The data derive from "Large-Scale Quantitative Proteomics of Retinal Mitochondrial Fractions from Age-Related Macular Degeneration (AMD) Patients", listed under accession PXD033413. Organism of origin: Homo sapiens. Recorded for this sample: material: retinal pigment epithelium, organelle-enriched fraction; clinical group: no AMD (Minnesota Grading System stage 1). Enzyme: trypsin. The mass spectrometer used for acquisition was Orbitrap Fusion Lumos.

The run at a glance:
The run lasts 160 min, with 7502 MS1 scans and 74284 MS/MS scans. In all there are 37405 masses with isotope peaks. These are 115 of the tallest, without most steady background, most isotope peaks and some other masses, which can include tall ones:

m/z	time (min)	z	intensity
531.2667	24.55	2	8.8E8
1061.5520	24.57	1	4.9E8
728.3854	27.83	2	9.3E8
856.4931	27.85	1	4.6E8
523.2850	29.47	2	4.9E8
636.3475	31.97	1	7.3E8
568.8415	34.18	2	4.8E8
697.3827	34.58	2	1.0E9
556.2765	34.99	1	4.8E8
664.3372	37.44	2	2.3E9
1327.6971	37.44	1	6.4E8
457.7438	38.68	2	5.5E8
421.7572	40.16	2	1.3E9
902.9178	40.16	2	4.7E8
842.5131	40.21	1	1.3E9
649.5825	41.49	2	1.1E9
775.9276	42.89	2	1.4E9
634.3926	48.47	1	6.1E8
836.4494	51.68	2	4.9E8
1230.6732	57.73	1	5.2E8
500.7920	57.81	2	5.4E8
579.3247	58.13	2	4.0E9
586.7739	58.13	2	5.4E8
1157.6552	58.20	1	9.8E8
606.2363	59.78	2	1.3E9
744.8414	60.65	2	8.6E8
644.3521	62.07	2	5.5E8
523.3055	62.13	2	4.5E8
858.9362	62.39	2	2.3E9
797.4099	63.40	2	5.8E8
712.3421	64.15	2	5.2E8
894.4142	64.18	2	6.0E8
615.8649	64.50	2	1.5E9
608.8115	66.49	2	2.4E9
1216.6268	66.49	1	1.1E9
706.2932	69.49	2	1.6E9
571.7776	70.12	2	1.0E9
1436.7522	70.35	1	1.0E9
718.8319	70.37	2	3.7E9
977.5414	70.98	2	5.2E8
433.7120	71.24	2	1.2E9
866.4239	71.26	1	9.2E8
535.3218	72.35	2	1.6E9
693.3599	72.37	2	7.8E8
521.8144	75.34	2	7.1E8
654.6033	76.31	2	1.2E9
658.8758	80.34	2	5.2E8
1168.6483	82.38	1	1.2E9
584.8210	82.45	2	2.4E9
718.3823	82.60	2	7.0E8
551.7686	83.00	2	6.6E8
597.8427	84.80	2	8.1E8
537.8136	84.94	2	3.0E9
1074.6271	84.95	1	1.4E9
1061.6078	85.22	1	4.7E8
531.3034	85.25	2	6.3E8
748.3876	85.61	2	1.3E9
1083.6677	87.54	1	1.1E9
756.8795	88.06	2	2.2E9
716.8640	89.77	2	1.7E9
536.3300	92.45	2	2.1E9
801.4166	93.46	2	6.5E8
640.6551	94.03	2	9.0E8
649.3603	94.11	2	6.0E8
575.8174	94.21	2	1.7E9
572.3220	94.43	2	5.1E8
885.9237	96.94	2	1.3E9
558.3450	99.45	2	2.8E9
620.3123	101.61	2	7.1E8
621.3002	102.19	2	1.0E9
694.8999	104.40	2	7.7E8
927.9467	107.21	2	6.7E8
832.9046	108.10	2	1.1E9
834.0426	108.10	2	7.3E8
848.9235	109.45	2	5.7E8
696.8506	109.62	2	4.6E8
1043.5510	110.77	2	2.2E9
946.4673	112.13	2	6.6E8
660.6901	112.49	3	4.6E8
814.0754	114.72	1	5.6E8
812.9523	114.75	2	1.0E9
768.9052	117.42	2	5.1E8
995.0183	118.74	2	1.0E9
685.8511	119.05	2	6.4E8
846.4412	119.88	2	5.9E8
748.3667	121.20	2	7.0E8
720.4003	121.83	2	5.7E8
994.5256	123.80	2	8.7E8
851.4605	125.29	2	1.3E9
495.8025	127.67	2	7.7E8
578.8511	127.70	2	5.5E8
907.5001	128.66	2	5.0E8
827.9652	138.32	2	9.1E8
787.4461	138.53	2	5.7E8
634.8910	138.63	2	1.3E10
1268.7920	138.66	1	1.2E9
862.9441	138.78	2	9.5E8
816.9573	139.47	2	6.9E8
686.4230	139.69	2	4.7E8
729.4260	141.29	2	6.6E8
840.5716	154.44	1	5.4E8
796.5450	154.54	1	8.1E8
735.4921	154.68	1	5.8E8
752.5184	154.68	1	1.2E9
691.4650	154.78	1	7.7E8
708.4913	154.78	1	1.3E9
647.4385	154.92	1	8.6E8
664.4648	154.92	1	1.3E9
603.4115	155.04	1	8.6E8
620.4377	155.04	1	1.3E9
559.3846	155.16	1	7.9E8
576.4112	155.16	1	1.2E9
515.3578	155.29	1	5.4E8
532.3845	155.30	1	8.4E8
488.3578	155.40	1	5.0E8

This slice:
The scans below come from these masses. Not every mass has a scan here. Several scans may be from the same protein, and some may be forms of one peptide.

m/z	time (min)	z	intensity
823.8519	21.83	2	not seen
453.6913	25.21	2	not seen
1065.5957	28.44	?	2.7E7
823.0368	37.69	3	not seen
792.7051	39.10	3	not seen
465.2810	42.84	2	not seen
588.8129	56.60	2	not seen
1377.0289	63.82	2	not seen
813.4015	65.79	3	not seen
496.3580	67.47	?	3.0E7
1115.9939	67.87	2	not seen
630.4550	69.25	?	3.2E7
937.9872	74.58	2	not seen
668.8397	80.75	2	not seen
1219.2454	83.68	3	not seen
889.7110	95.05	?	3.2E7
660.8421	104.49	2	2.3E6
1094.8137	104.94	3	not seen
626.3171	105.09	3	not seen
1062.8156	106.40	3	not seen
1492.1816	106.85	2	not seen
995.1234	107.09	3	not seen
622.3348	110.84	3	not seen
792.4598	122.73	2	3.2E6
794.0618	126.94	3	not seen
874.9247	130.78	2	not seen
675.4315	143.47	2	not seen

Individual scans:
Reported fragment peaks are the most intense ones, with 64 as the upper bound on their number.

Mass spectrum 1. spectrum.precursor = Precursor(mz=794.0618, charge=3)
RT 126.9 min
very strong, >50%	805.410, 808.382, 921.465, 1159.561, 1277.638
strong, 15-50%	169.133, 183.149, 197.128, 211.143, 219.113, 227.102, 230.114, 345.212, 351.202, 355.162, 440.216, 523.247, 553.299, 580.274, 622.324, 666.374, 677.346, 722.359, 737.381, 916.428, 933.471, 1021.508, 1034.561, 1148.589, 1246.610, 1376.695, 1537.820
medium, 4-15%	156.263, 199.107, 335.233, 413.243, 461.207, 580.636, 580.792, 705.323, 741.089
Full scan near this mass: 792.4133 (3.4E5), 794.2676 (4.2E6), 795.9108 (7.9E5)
Peaks accounted for:
| m/z | ion |
|---|---|
| 345.212 | y3 |
| 805.410 | y7 |
| 933.471 | y8 |
| 1159.561 | y10 |
| 580.274 | y10 2+ |
| 1246.610 | y11 |
| 722.359 | b6 |
| 1021.508 | b9 |
| 916.428 | y8-NH3 |
| 523.247 | y9-NH3 2+ |
| 705.323 | b6-NH3 |
| 355.162 | PEQ internal |
| 413.243 | LIGE internal |
| 461.207 | PSFE internal |
Proposed peptides:
  YMNSLLIGELSPEQPSFEPTK [0.90]
From: Acyl-CoA (8-3)-desaturase (FADS1, O60427)

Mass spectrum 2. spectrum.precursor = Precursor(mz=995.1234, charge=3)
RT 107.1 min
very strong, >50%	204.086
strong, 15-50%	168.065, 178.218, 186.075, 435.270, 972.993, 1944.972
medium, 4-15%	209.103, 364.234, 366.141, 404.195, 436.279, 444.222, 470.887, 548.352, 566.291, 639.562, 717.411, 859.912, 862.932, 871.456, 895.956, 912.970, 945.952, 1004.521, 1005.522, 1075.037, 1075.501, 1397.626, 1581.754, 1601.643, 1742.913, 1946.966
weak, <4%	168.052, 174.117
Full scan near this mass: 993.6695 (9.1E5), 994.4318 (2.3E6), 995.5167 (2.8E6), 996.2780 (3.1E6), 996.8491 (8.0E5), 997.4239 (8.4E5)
Peaks accounted for:
| m/z | ion |
|---|---|
| 364.234 | b3 |
| 435.270 | b4 |
| 548.352 | b5 |
| 168.065 | HexNAc-2H2O |
| 186.075 | HexNAc-H2O |
| 204.086 | HexNAc |
| 366.141 | HexHexNAc |
| 871.456 | Y0 2+ |
| 972.993 | Y1 2+ |
| 1944.972 | Y1 |
| 209.103 | HA internal |
Proposed peptides:
  LLHALGGDDFLGMLNR, glycosylated (about 1241 Da of glycan, composition uncertain) [0.90]
From: Prenylcysteine oxidase 1 (PCYOX1, Q9UHG3)

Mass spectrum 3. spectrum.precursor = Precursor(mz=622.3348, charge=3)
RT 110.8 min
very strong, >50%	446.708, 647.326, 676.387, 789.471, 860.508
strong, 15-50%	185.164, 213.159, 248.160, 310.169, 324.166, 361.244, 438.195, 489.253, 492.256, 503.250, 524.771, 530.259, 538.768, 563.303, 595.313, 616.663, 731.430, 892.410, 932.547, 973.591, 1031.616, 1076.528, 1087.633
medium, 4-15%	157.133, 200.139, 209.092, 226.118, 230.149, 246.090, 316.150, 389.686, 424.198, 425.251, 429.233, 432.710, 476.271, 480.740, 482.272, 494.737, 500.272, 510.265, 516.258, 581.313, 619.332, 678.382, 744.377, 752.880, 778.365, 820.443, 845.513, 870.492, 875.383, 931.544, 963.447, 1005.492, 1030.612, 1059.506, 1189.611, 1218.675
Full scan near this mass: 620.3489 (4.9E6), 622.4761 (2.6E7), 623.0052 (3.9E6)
Peaks accounted for:
| m/z | ion |
|---|---|
| 248.160 | y2 |
| 361.244 | y3 |
| 476.271 | y4 |
| 563.303 | y5 |
| 676.387 | y6 |
| 789.471 | y7 |
| 860.508 | y8 |
| 973.591 | y9 |
| 1087.633 | y10 |
| 1218.675 | y11 |
| 820.443 | y16 2+ |
| 226.118 | b2 |
| 510.265 | b6 |
| 647.326 | b7 |
| 324.166 | b7 2+ |
| 778.365 | b8 |
| 389.686 | b8 2+ |
| 892.410 | b9 |
| 446.708 | b9 2+ |
| 1005.492 | b10 |
| 503.250 | b10 2+ |
| 1076.528 | b11 |
| 538.768 | b11 2+ |
| 1189.611 | b12 |
| 595.313 | b12 2+ |
| 752.880 | b15 2+ |
| 230.149 | y2-H2O |
| 209.092 | b2-NH3 |
| 492.256 | b6-H2O |
| 875.383 | b9-NH3 |
| 438.195 | b9-NH3 2+ |
| 494.737 | b10-NH3 2+ |
| 1059.506 | b11-NH3 |
| 530.259 | b11-NH3 2+ |
| 482.272 | a6 |
| 619.332 | a7 |
| 616.663 | p-NH3 3+ |
| 246.090 | MN internal |
| 316.150 | LSD internal |
| 429.233 | LLSD internal |
Proposed peptides:
  KN[-17.0265]GGLGHMNIALLSDLTK [0.75]
From: Thioredoxin-dependent peroxide reductase, mitochondrial (PRDX3, P30048), if the peptide is right

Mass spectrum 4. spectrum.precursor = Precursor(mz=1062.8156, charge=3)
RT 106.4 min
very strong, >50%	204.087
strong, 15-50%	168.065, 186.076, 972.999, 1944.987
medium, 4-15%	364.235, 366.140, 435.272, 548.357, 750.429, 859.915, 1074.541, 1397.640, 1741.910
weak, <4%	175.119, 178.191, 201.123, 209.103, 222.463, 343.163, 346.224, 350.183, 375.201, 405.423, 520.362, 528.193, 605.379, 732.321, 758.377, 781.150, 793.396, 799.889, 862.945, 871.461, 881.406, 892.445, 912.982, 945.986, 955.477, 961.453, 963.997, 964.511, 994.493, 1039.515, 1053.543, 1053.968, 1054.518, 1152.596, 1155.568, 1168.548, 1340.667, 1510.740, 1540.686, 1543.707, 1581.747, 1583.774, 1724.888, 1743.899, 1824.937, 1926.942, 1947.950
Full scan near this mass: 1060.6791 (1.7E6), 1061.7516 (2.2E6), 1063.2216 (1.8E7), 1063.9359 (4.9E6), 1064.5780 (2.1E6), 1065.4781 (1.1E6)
Peaks accounted for:
| m/z | ion |
|---|---|
| 175.119 | y1 |
| 758.377 | y14 2+ |
| 364.235 | b3 |
| 435.272 | b4 |
| 548.357 | b5 |
| 605.379 | b6 |
| 892.445 | b9 |
| 1039.515 | b10 |
| 1152.596 | b11 |
| 1340.667 | b13 |
| 346.224 | b3-H2O |
| 520.362 | a5 |
| 168.065 | HexNAc-2H2O |
| 186.076 | HexNAc-H2O |
| 204.087 | HexNAc |
| 366.140 | HexHexNAc |
| 528.193 | Hex2HexNAc |
| 871.461 | Y0 2+ |
| 972.999 | Y1 2+ |
| 1074.541 | Y2 2+ |
| 1155.568 | Y3 2+ |
| 1741.910 | Y0 |
| 1944.987 | Y1 |
| 209.103 | HA internal |
| 343.163 | LGGD internal |
Proposed peptides:
  LLHALGGDDFLGMLNR carrying about 1445 Da of N-glycan of unsettled composition [0.90]
From: Prenylcysteine oxidase 1 (PCYOX1, Q9UHG3)

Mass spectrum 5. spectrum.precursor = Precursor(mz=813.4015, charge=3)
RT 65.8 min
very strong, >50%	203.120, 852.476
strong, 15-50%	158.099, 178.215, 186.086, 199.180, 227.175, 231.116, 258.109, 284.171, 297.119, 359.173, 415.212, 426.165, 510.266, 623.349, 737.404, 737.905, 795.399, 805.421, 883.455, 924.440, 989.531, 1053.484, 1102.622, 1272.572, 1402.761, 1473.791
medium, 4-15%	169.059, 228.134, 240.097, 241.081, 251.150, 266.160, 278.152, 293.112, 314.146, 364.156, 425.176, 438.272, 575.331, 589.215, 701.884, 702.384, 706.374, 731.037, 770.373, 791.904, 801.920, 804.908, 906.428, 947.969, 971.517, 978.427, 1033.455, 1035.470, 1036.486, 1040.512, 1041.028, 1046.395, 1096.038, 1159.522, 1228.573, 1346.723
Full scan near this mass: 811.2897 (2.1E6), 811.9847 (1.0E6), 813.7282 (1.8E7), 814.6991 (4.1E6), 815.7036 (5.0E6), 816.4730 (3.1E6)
Peaks accounted for:
| m/z | ion |
|---|---|
| 278.152 | y2 |
| 415.212 | y3 |
| 852.476 | y7 |
| 989.531 | y8 |
| 1102.622 | y9 |
| 1402.761 | y13 |
| 701.884 | y13 2+ |
| 1473.791 | y14 |
| 737.404 | y14 2+ |
| 801.920 | y15 2+ |
| 883.455 | y16 2+ |
| 947.969 | y17 2+ |
| 1040.512 | y19 2+ |
| 231.116 | b2 |
| 359.173 | b3 |
| 1096.038 | y20-NH3 2+ |
| 203.120 | a2 |
| 186.086 | AGG internal |
| 240.097 | EAG-H2O internal |
| 258.109 | EAG internal |
| 314.146 | QGQ internal |
| 438.272 | PLNL internal |
| 575.331 | PLNLH internal |
| 706.374 | PLNLHM internal |
| 702.384 | y13 2+ iso1 |
| 737.905 | y14 2+ iso1 |
Proposed peptides:
  MVQGQEYEAGGSVIHPLNLHMK [0.99]
From: Prenylcysteine oxidase 1 (PCYOX1, Q9UHG3)
Probably mixed in: LLEQWEKDDDIEEGDLPEHK, 3+, precursor 813.38. Ions: b2 227.175, y2 284.171, y4 510.266, y5 623.349, y7 795.399, y8 924.440, y9 1053.484, b10 1272.572

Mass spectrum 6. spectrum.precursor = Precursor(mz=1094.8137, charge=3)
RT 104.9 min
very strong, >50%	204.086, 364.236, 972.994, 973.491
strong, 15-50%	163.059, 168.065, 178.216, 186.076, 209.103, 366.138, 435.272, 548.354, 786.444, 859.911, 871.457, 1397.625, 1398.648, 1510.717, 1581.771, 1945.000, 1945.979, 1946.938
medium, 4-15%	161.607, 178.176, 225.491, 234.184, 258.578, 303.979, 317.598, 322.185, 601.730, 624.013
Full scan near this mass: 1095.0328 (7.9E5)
Peaks accounted for:
| m/z | ion |
|---|---|
| 364.236 | b3 |
| 435.272 | b4 |
| 548.354 | b5 |
| 168.065 | HexNAc-2H2O |
| 186.076 | HexNAc-H2O |
| 204.086 | HexNAc |
| 366.138 | HexHexNAc |
| 871.457 | Y0 2+ |
| 972.994 | Y1 2+ |
| 1945.000 | Y1 |
| 209.103 | HA internal |
| 322.185 | LHA internal |
| 973.491 | Y1 2+ iso1 |
Proposed peptides:
  LLHALGGDDFLGMLN[+1540.5285]R [0.90]
From: Prenylcysteine oxidase 1 (PCYOX1, Q9UHG3)

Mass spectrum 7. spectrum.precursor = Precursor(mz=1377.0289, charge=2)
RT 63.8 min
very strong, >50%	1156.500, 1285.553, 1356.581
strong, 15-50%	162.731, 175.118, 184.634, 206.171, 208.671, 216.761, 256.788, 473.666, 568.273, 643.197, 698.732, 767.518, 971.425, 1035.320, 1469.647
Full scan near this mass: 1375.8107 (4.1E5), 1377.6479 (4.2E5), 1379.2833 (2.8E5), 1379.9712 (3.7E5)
Peaks accounted for:
| m/z | ion |
|---|---|
| 175.118 | y1 |
| 568.273 | y4 |
| 971.425 | y8 |
| 1156.500 | y10 |
| 1285.553 | y11 |
| 1356.581 | y12 |
| 1469.647 | y13 |
| 643.197 | b6-H2O |
| 1035.320 | b9-H2O |
Proposed peptides:
  EPGC[+57.0215]GC[+57.0215]C[+57.0215]MTC[+57.0215]ALAEGQSC[+57.0215]GVYTER [0.90]
From: Insulin-like growth factor-binding protein 5 (IGFBP5, P24593)

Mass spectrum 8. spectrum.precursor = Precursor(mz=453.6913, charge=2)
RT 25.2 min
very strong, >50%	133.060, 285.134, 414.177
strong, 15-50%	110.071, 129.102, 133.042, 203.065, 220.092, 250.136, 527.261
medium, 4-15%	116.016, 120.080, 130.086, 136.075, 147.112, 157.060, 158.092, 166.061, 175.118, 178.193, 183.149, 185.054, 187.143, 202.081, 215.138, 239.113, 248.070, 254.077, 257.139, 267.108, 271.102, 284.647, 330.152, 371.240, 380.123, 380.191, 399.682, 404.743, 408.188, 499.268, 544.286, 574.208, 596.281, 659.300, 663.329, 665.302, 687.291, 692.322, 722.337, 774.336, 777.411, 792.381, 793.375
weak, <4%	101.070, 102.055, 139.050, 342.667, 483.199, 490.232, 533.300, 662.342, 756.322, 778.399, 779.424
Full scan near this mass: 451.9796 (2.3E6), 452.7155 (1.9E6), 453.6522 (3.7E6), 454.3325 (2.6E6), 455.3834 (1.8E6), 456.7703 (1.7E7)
Peaks accounted for:
| m/z | ion |
|---|---|
| 133.060 | y1 |
| 220.092 | y2 |
| 380.123 | y3 |
| 285.134 | b2 |
| 414.177 | b3 |
| 527.261 | b4 |
| 687.291 | b5 |
| 202.081 | y2-H2O |
| 203.065 | y2-NH3 |
| 257.139 | a2 |
| 499.268 | a4 |
| 659.300 | a5 |
| 239.113 | HE-CO internal |
| 248.070 | C[+57.0215]S internal |
| 267.108 | HE internal |
| 380.191 | HEI internal |
| 102.055 | immonium E |
| 110.071 | immonium H |
| 120.080 | immonium F |
| 133.042 | immonium C(cam) |
Proposed peptides:
  FHEIC[+57.0215]SN [0.95]
From: ADP-ribosylation factor-like protein 6-interacting protein 1 (ARL6IP1, Q15041)

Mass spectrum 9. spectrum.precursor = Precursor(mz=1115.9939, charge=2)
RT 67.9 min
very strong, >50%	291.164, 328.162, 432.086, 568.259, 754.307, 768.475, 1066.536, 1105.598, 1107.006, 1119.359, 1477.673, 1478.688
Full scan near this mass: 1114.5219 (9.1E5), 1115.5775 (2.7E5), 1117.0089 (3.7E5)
Peaks accounted for:
| m/z | ion |
|---|---|
| 291.164 | y3 |
| 1477.673 | y13 |
| 328.162 | b3 |
| 1107.006 | p-H2O 2+ |
| 1478.688 | y13 iso1 |
Proposed peptides:
  AQQMHTGPVLDVC[+57.0215]WSDDGSK [0.60]
From: mRNA export factor RAE1 (RAE1, P78406), if the peptide is right

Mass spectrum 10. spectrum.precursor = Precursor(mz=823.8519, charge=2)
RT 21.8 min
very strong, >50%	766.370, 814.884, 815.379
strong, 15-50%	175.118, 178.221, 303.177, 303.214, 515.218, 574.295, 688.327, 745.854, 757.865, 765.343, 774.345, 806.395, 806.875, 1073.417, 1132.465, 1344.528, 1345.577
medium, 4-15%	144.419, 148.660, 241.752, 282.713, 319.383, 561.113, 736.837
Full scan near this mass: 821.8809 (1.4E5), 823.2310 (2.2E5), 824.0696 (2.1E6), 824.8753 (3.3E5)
Peaks accounted for:
| m/z | ion |
|---|---|
| 175.118 | y1 |
| 303.177 | y3 |
| 574.295 | y6 |
| 1132.465 | y11 |
| 515.218 | b5 |
| 1073.417 | b10 |
| 1344.528 | b13 |
Proposed peptides:
  REGGDGEEQDVGDAGR [0.90]
From: Leucine-rich repeat-containing protein 47 (LRRC47, Q8N1G4)

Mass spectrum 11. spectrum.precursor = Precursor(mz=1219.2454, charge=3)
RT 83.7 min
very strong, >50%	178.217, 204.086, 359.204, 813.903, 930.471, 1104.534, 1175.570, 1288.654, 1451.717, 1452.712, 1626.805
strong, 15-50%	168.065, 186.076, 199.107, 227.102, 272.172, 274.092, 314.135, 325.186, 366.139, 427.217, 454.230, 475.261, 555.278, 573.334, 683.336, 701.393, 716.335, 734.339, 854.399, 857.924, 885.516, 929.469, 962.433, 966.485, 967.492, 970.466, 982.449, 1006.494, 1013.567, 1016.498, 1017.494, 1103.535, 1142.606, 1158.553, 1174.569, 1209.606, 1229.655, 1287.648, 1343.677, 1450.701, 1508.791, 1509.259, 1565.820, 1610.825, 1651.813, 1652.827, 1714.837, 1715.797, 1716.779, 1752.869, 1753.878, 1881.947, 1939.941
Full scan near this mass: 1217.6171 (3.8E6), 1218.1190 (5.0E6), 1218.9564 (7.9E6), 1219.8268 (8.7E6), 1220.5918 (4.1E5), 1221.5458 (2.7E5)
Peaks accounted for: none made
Proposed peptides: not identified

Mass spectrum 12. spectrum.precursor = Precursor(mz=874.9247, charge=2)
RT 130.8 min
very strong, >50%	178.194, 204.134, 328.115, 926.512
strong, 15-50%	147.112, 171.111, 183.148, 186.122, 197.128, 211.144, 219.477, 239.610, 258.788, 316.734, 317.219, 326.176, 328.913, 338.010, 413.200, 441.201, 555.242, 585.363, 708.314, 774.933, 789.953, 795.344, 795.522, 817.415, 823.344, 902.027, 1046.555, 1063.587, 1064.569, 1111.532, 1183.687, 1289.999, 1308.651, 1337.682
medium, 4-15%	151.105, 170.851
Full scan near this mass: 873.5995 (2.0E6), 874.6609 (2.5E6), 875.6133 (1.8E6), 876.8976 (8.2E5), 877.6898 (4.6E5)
Peaks accounted for:
| m/z | ion |
|---|---|
| 147.112 | y1 |
| 204.134 | y2 |
| 317.219 | y3 |
| 926.512 | y8 |
| 1063.587 | y9 |
| 1308.651 | y11 |
| 817.415 | y14 2+ |
| 328.115 | b3 |
| 441.201 | b4 |
| 555.242 | b5 |
| 823.344 | b7 |
| 186.122 | y2-H2O |
| 1046.555 | y9-NH3 |
| 708.314 | b12-NH3 2+ |
| 795.344 | a7 |
Proposed peptides:
  DPDINMHPFFFALGK [0.99]
From: Acyl-CoA (8-3)-desaturase (FADS1, O60427)

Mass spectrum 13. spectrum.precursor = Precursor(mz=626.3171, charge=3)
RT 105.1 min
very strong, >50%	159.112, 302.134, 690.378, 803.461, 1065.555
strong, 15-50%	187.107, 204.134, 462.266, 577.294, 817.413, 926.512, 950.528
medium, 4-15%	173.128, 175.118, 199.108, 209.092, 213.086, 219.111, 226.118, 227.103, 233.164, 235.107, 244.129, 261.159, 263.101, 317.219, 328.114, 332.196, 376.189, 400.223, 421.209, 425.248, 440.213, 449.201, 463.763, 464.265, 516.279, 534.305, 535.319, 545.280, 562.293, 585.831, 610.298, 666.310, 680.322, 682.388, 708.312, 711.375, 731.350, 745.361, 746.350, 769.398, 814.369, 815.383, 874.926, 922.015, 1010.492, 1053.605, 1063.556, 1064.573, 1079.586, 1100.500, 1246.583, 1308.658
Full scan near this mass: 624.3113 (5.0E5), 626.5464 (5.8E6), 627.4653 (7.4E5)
Against scan 12, the neutral mass is about 128.09 Da heavier. Recurring here: scan 12's y2, y3, y8, y11 and y14 2+.
Peaks accounted for:
| m/z | ion |
|---|---|
| 204.134 | y2 |
| 317.219 | y3 |
| 159.112 | y3 2+ |
| 535.319 | y5 |
| 682.388 | y6 |
| 926.512 | y8 |
| 463.763 | y8 2+ |
| 1063.556 | y9 |
| 1308.658 | y11 |
| 711.375 | y12 2+ |
| 817.413 | y14 2+ |
| 545.280 | y14 3+ |
| 874.926 | y15 2+ |
| 244.129 | b2 |
| 814.369 | b7 |
| 745.361 | b12 2+ |
| 187.107 | y2-NH3 |
| 226.118 | b2-H2O |
| 227.103 | b2-NH3 |
| 666.310 | b6-NH3 |
| 328.114 | DPD internal |
| 332.196 | FAL internal |
| 440.213 | PDIN internal |
| 610.298 | PFFFA internal |
| 708.312 | PDINMH internal |
Proposed peptides:
  KDPDINMHPFFFALGK [0.99]
From: Acyl-CoA (8-3)-desaturase (FADS1, O60427)
Probably mixed in: SVDFLLDSSLR, 2+, precursor 626.33. Ions: y1 175.118, b3 302.134, b4 449.201, y4 462.266, y5 577.294, y6 690.378, y7 803.461, y8 950.528, y9 1065.555

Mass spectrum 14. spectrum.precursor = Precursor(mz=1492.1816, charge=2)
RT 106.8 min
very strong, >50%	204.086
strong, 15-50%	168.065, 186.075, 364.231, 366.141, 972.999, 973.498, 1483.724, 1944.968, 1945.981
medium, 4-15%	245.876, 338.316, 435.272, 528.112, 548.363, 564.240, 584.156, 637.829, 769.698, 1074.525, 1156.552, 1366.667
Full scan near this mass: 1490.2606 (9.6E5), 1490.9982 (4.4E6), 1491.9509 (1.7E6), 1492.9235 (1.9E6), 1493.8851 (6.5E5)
Peaks accounted for:
| m/z | ion |
|---|---|
| 364.231 | b3 |
| 435.272 | b4 |
| 548.363 | b5 |
| 168.065 | HexNAc-2H2O |
| 186.075 | HexNAc-H2O |
| 204.086 | HexNAc |
| 366.141 | HexHexNAc |
| 972.999 | Y1 2+ |
| 1074.525 | Y2 2+ |
| 1944.968 | Y1 |
| 973.498 | Y1 2+ iso1 |
| 1945.981 | Y1 iso1 |
Proposed peptides:
  LLHALGGDDFLGMLNR with an N-glycan of about 1241 Da, composition not settled [0.90]
From: Prenylcysteine oxidase 1 (PCYOX1, Q9UHG3)

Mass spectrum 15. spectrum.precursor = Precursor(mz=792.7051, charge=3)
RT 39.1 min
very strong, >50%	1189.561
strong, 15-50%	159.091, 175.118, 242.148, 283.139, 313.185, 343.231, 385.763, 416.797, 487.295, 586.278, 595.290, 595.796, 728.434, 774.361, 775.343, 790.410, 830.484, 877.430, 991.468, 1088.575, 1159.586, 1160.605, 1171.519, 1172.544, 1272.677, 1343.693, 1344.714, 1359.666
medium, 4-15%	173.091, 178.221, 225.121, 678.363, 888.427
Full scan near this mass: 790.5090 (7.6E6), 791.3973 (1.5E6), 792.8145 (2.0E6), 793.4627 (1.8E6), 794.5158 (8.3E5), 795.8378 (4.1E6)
Peaks accounted for:
| m/z | ion |
|---|---|
| 487.295 | y4 |
| 790.410 | y7 |
| 877.430 | y8 |
| 991.468 | y9 |
| 1189.561 | y11 |
| 595.290 | y11 2+ |
| 1359.666 | y13 |
| 888.427 | y17 2+ |
| 173.091 | b2 |
| 1172.544 | y11-NH3 |
| 586.278 | y11-H2O 2+ |
| 283.139 | b3-H2O |
| 159.091 | immonium W |
| 595.796 | y11 2+ iso1 |
Proposed peptides:
  ATQWNSAEEGLPTNSTSDSRPK [0.90]
From: 1-phosphatidylinositol 3-phosphate 5-kinase (PIKFYVE, Q9Y2I7)

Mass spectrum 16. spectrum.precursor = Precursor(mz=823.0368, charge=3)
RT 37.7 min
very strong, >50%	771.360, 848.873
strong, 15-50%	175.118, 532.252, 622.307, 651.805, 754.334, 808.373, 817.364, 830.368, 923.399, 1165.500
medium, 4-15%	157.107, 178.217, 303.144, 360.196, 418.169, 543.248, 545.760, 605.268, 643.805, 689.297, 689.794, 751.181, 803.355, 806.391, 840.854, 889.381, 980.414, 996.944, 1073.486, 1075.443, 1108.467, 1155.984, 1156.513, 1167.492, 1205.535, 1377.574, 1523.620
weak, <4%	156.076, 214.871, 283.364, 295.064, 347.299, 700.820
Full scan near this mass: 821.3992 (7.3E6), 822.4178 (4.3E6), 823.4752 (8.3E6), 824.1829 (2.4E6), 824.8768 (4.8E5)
Peaks accounted for:
| m/z | ion |
|---|---|
| 175.118 | y1 |
| 622.307 | y4 |
| 808.373 | y6 |
| 923.399 | y7 |
| 980.414 | y8 |
| 1108.467 | y10 |
| 1165.500 | y11 |
| 1377.574 | y13 |
| 689.297 | y13 2+ |
| 848.873 | y15 2+ |
| 1155.984 | y20 2+ |
| 543.248 | b4 |
| 771.360 | b6 |
| 545.760 | b8 2+ |
| 651.805 | b10 2+ |
| 830.368 | b15 2+ |
| 996.944 | b18 2+ |
| 157.107 | y1-H2O |
| 303.144 | y4-NH3 2+ |
| 754.334 | b6-NH3 |
| 1073.486 | b8-NH3 |
| 817.364 | p-NH3 3+ |
| 532.252 | DYRP internal |
| 689.794 | y13 2+ iso1 |
Proposed peptides:
  RQEEIDYRPDGGAGDADFHYR [0.99]
From: Chloride channel CLIC-like protein 1 (CLCC1, Q96S66)

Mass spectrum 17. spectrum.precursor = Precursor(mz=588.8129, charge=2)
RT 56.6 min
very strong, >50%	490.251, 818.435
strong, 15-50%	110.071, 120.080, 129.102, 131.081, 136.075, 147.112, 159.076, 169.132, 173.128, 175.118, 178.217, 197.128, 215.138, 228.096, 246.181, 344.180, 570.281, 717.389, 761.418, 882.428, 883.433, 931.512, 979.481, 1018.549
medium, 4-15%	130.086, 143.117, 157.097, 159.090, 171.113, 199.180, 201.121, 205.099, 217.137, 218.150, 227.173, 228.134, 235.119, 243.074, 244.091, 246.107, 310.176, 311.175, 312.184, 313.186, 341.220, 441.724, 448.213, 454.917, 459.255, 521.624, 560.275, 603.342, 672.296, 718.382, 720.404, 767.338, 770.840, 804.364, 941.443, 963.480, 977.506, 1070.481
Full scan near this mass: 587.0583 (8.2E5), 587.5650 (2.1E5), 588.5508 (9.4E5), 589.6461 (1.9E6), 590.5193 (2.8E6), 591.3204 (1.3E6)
Peaks accounted for:
| m/z | ion |
|---|---|
| 175.118 | y1 |
| 603.342 | y5 |
| 717.389 | y6 |
| 818.435 | y7 |
| 931.512 | y8 |
| 1018.549 | y9 |
| 159.076 | b2 |
| 246.107 | b3 |
| 228.096 | b3-H2O |
| 131.081 | a2 |
Proposed peptides:
  SASITNLSLDR [0.99]
From: 1-phosphatidylinositol 3-phosphate 5-kinase (PIKFYVE, Q9Y2I7)

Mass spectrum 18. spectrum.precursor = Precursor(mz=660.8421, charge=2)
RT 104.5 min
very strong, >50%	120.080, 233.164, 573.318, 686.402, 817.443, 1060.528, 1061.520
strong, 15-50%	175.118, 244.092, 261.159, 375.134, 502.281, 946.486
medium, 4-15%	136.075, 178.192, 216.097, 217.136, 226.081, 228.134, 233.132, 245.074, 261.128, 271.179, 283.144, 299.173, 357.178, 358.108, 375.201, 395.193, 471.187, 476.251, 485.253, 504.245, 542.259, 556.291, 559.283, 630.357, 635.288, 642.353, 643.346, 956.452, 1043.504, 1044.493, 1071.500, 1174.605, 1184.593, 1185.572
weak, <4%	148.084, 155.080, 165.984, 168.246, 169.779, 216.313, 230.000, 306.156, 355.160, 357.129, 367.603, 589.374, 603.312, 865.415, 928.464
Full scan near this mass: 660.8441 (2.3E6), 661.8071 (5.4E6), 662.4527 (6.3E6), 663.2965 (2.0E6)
Peaks accounted for:
| m/z | ion |
|---|---|
| 175.118 | y1 |
| 306.156 | y2 |
| 502.281 | y4 |
| 573.318 | y5 |
| 686.402 | y6 |
| 817.443 | y7 |
| 946.486 | y8 |
| 1060.528 | y9 |
| 261.159 | b2 |
| 375.201 | b3 |
| 504.245 | b4 |
| 635.288 | b5 |
| 485.253 | y4-NH3 |
| 556.291 | y5-NH3 |
| 1043.504 | y9-NH3 |
| 233.164 | a2 |
| 476.251 | a4 |
| 216.097 | NE-CO internal |
| 226.081 | NE-H2O internal |
| 228.134 | LN internal |
| 244.092 | NE internal |
| 357.178 | LNE internal |
| 375.134 | NEM internal |
| 120.080 | immonium F |
Proposed peptides:
  FLNEMIAPVMR [0.99]
From: Prenylcysteine oxidase 1 (PCYOX1, Q9UHG3)

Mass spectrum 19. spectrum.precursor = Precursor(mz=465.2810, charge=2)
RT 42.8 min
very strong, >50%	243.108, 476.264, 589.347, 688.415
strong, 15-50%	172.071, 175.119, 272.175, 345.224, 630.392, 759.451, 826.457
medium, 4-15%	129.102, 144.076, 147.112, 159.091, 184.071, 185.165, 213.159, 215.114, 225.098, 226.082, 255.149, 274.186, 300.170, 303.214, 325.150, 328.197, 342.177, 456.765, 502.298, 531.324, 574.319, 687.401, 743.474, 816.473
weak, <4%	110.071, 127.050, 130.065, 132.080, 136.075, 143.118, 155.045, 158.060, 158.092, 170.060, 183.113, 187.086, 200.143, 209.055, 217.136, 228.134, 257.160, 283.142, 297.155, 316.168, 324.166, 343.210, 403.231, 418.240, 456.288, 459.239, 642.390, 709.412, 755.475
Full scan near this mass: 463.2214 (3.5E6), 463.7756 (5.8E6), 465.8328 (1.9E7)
Peaks accounted for:
| m/z | ion |
|---|---|
| 147.112 | y1 |
| 303.214 | y2 |
| 418.240 | y3 |
| 531.324 | y4 |
| 630.392 | y5 |
| 743.474 | y6 |
| 300.170 | b2 |
| 129.102 | y1-H2O |
| 257.160 | y4-H2O 2+ |
| 272.175 | a2 |
| 456.765 | p-NH3 2+ |
| 159.091 | immonium W |
Proposed peptides:
  WLVIDRK [0.90]
From: Acyl-CoA (8-3)-desaturase (FADS1, O60427) (or a close relative)
Probably mixed in: NGAVIMAVR, 2+, precursor 465.76. Ions: b2 172.071, y1 175.119, b3 243.108, y2 274.186, b4 342.177, y3 345.224, y4 476.264, y5 589.347, y6 688.415, y7 759.451, y8 816.473

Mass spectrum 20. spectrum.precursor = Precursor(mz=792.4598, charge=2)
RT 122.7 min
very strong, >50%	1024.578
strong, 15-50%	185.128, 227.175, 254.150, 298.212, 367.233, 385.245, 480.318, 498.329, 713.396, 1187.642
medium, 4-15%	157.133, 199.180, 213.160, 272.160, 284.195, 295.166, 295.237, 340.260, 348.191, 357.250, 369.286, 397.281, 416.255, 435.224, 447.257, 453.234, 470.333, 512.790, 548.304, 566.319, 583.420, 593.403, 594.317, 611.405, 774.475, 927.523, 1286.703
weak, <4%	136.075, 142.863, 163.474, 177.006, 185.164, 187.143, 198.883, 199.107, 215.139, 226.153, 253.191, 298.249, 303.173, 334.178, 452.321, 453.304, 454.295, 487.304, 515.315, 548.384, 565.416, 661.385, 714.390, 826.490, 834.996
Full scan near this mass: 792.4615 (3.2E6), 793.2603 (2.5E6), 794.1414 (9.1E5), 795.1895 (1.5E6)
Peaks accounted for:
| m/z | ion |
|---|---|
| 303.173 | y2 |
| 416.255 | y3 |
| 487.304 | y4 |
| 713.396 | y6 |
| 826.490 | y7 |
| 927.523 | y8 |
| 1024.578 | y9 |
| 512.790 | y9 2+ |
| 1187.642 | y10 |
| 594.317 | y10 2+ |
| 1286.703 | y11 |
| 185.128 | b2 |
| 298.212 | b3 |
| 397.281 | b4 |
| 157.133 | a2 |
| 369.286 | a4 |
| 185.164 | LV-CO internal |
| 187.143 | TL-CO internal |
| 199.107 | PT internal |
| 199.180 | LL-CO internal |
| 213.160 | LV internal |
| 215.139 | TL internal |
| 227.175 | LL internal |
| 136.075 | immonium Y |
Proposed peptides:
  ALLVYPTLPEALQR [0.99]
From: N-acetylglucosamine-1-phosphotransferase subunit gamma (GNPTG, Q9UJJ9)

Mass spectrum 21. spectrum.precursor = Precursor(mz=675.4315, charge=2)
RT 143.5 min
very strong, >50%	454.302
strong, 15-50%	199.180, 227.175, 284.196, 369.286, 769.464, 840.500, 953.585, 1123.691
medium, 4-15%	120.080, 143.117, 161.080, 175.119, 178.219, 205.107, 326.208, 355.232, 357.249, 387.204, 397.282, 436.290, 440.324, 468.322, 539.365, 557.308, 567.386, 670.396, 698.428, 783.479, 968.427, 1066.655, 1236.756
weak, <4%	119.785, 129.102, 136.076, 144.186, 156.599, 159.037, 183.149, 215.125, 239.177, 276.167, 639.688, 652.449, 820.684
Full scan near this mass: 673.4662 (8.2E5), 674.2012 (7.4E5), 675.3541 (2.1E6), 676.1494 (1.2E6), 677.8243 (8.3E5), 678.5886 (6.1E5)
Peaks accounted for:
| m/z | ion |
|---|---|
| 357.249 | y3 |
| 454.302 | y4 |
| 567.386 | y5 |
| 698.428 | y6 |
| 769.464 | y7 |
| 840.500 | y8 |
| 953.585 | y9 |
| 1123.691 | y11 |
| 227.175 | b2 |
| 284.196 | b3 |
| 397.282 | b4 |
| 783.479 | b8 |
| 129.102 | y1-H2O |
| 436.290 | y4-H2O |
| 199.180 | a2 |
| 369.286 | a4 |
| 355.232 | GLLA internal |
| 387.204 | LAAM internal |
Proposed peptides:
  ILGLLAAMLPPLK [0.99]
From: Zinc finger ZZ-type and EF-hand domain-containing protein 1 (ZZEF1, O43149)

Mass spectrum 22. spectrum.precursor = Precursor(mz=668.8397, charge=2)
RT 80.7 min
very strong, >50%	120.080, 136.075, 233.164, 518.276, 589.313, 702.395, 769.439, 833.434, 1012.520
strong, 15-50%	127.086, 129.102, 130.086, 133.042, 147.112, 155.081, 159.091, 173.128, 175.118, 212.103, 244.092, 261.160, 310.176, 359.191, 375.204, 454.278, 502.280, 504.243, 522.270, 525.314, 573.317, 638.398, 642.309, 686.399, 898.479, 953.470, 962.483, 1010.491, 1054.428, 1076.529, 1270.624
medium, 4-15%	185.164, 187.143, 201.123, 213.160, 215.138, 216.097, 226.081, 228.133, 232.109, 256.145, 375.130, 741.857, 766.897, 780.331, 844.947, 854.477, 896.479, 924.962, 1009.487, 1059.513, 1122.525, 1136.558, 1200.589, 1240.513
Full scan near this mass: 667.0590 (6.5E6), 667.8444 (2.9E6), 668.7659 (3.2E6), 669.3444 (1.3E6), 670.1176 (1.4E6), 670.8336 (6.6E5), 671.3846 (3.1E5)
Against scan 18, the neutral mass is about 16.00 Da heavier. Recurring here: scan 18's b2, b3, b4 and y1. Shifted by that mass: that scan's y4 to 518.276, y5 to 589.313, y6 to 702.395, y7 to 833.434, y8 to 962.483.
Peaks accounted for:
| m/z | ion |
|---|---|
| 175.118 | y1 |
| 518.276 | y4 |
| 589.313 | y5 |
| 702.395 | y6 |
| 833.434 | y7 |
| 962.483 | y8 |
| 1076.529 | y9 |
| 261.160 | b2 |
| 375.204 | b3 |
| 504.243 | b4 |
| 454.278 | y4-CH4SO |
| 525.314 | y5-CH4SO |
| 638.398 | y6-CH4SO |
| 769.439 | y7-CH4SO |
| 898.479 | y8-CH4SO |
| 1012.520 | y9-CH4SO |
| 1059.513 | y9-NH3 |
| 233.164 | a2 |
| 120.080 | immonium F |
Proposed peptides:
  FLNEMIAPVM[+15.9949]R [0.80]
  FLNEM[+15.9949]IAPVMR [0.15]
From: Prenylcysteine oxidase 1 (PCYOX1, Q9UHG3)

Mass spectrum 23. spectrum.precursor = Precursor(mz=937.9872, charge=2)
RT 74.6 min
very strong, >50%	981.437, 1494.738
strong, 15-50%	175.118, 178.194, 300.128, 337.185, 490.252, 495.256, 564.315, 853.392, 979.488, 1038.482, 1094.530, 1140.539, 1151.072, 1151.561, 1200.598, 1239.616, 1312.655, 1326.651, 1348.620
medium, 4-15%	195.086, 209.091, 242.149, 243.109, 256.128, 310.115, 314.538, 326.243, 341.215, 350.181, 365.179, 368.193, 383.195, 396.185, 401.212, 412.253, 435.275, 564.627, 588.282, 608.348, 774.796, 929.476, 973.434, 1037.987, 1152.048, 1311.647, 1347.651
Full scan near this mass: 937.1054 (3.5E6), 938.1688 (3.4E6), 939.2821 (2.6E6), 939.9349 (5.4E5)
Peaks accounted for:
| m/z | ion |
|---|---|
| 175.118 | y1 |
| 435.275 | y3 |
| 564.315 | y4 |
| 979.488 | y8 |
| 1094.530 | y9 |
| 242.149 | b3 |
| 341.215 | b4 |
| 412.253 | b5 |
| 1311.647 | b15 |
| 588.282 | y10-H2O 2+ |
| 1347.651 | y13-NH3 |
| 929.476 | p-NH3 2+ |
| 1312.655 | b15 iso1 |
Proposed peptides:
  ALGVAVGGGVDGSRDELFR [0.90]
From: Syntaxin-18 (STX18, Q9P2W9)

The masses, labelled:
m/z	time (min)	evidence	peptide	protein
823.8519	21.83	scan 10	REGGDGEEQDVGDAGR	LRRC47
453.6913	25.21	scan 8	FHEIC[+57.0215]SN	ARL6IP1
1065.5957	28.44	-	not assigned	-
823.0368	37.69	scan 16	RQEEIDYRPDGGAGDADFHYR	CLCC1
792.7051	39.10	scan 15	ATQWNSAEEGLPTNSTSDSRPK	PIKFYVE
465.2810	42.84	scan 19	WLVIDRK	FADS1 (or a close relative)
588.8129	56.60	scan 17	SASITNLSLDR	PIKFYVE
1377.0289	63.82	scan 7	EPGC[+57.0215]GC[+57.0215]C[+57.0215]MTC[+57.0215]ALAEGQSC[+57.0215]GVYTER	IGFBP5
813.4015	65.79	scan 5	MVQGQEYEAGGSVIHPLNLHMK	PCYOX1
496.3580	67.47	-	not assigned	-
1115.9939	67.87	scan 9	AQQMHTGPVLDVC[+57.0215]WSDDGSK (uncertain)	RAE1, if the peptide is right
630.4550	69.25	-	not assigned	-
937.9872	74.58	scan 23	ALGVAVGGGVDGSRDELFR	STX18
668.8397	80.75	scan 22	FLNEMIAPVM[+15.9949]R (site uncertain)	PCYOX1
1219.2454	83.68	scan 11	not assigned	-
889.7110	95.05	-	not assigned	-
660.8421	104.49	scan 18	FLNEMIAPVMR	PCYOX1
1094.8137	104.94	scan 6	LLHALGGDDFLGMLN[+1540.5285]R	PCYOX1
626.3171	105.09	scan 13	KDPDINMHPFFFALGK	FADS1
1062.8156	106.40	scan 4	LLHALGGDDFLGMLNR carrying about 1445 Da of N-glycan of unsettled composition	PCYOX1
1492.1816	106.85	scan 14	LLHALGGDDFLGMLNR carrying about 1241 Da of N-glycan of unsettled composition	PCYOX1
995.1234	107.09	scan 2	LLHALGGDDFLGMLNR, glycosylated (about 1241 Da of glycan, composition uncertain)	PCYOX1
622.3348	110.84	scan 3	KN[-17.0265]GGLGHMNIALLSDLTK (uncertain)	PRDX3, if the peptide is right
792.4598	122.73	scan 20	ALLVYPTLPEALQR	GNPTG
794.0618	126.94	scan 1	YMNSLLIGELSPEQPSFEPTK	FADS1
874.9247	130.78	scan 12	DPDINMHPFFFALGK	FADS1
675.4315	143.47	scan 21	ILGLLAAMLPPLK	ZZEF1

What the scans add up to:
- Scans 1, 12, 13 and 19: 4 peptides of Acyl-CoA (8-3)-desaturase (FADS1, O60427). These scans cover residues 35-41, 84-104 and 228-243 of its 444 residues. 1 of the peptides could also come from a close relative.
- Scans 2, 4, 5, 6, 14, 18 and 22: 3 peptides of Prenylcysteine oxidase 1 (PCYOX1, Q9UHG3). These scans cover residues 79-100, 182-197 and 212-222 of its 505 residues.
- Scans 15 and 17: 2 peptides of 1-phosphatidylinositol 3-phosphate 5-kinase (PIKFYVE, Q9Y2I7). These scans cover residues 305-315 and 1690-1711 of its 2098 residues.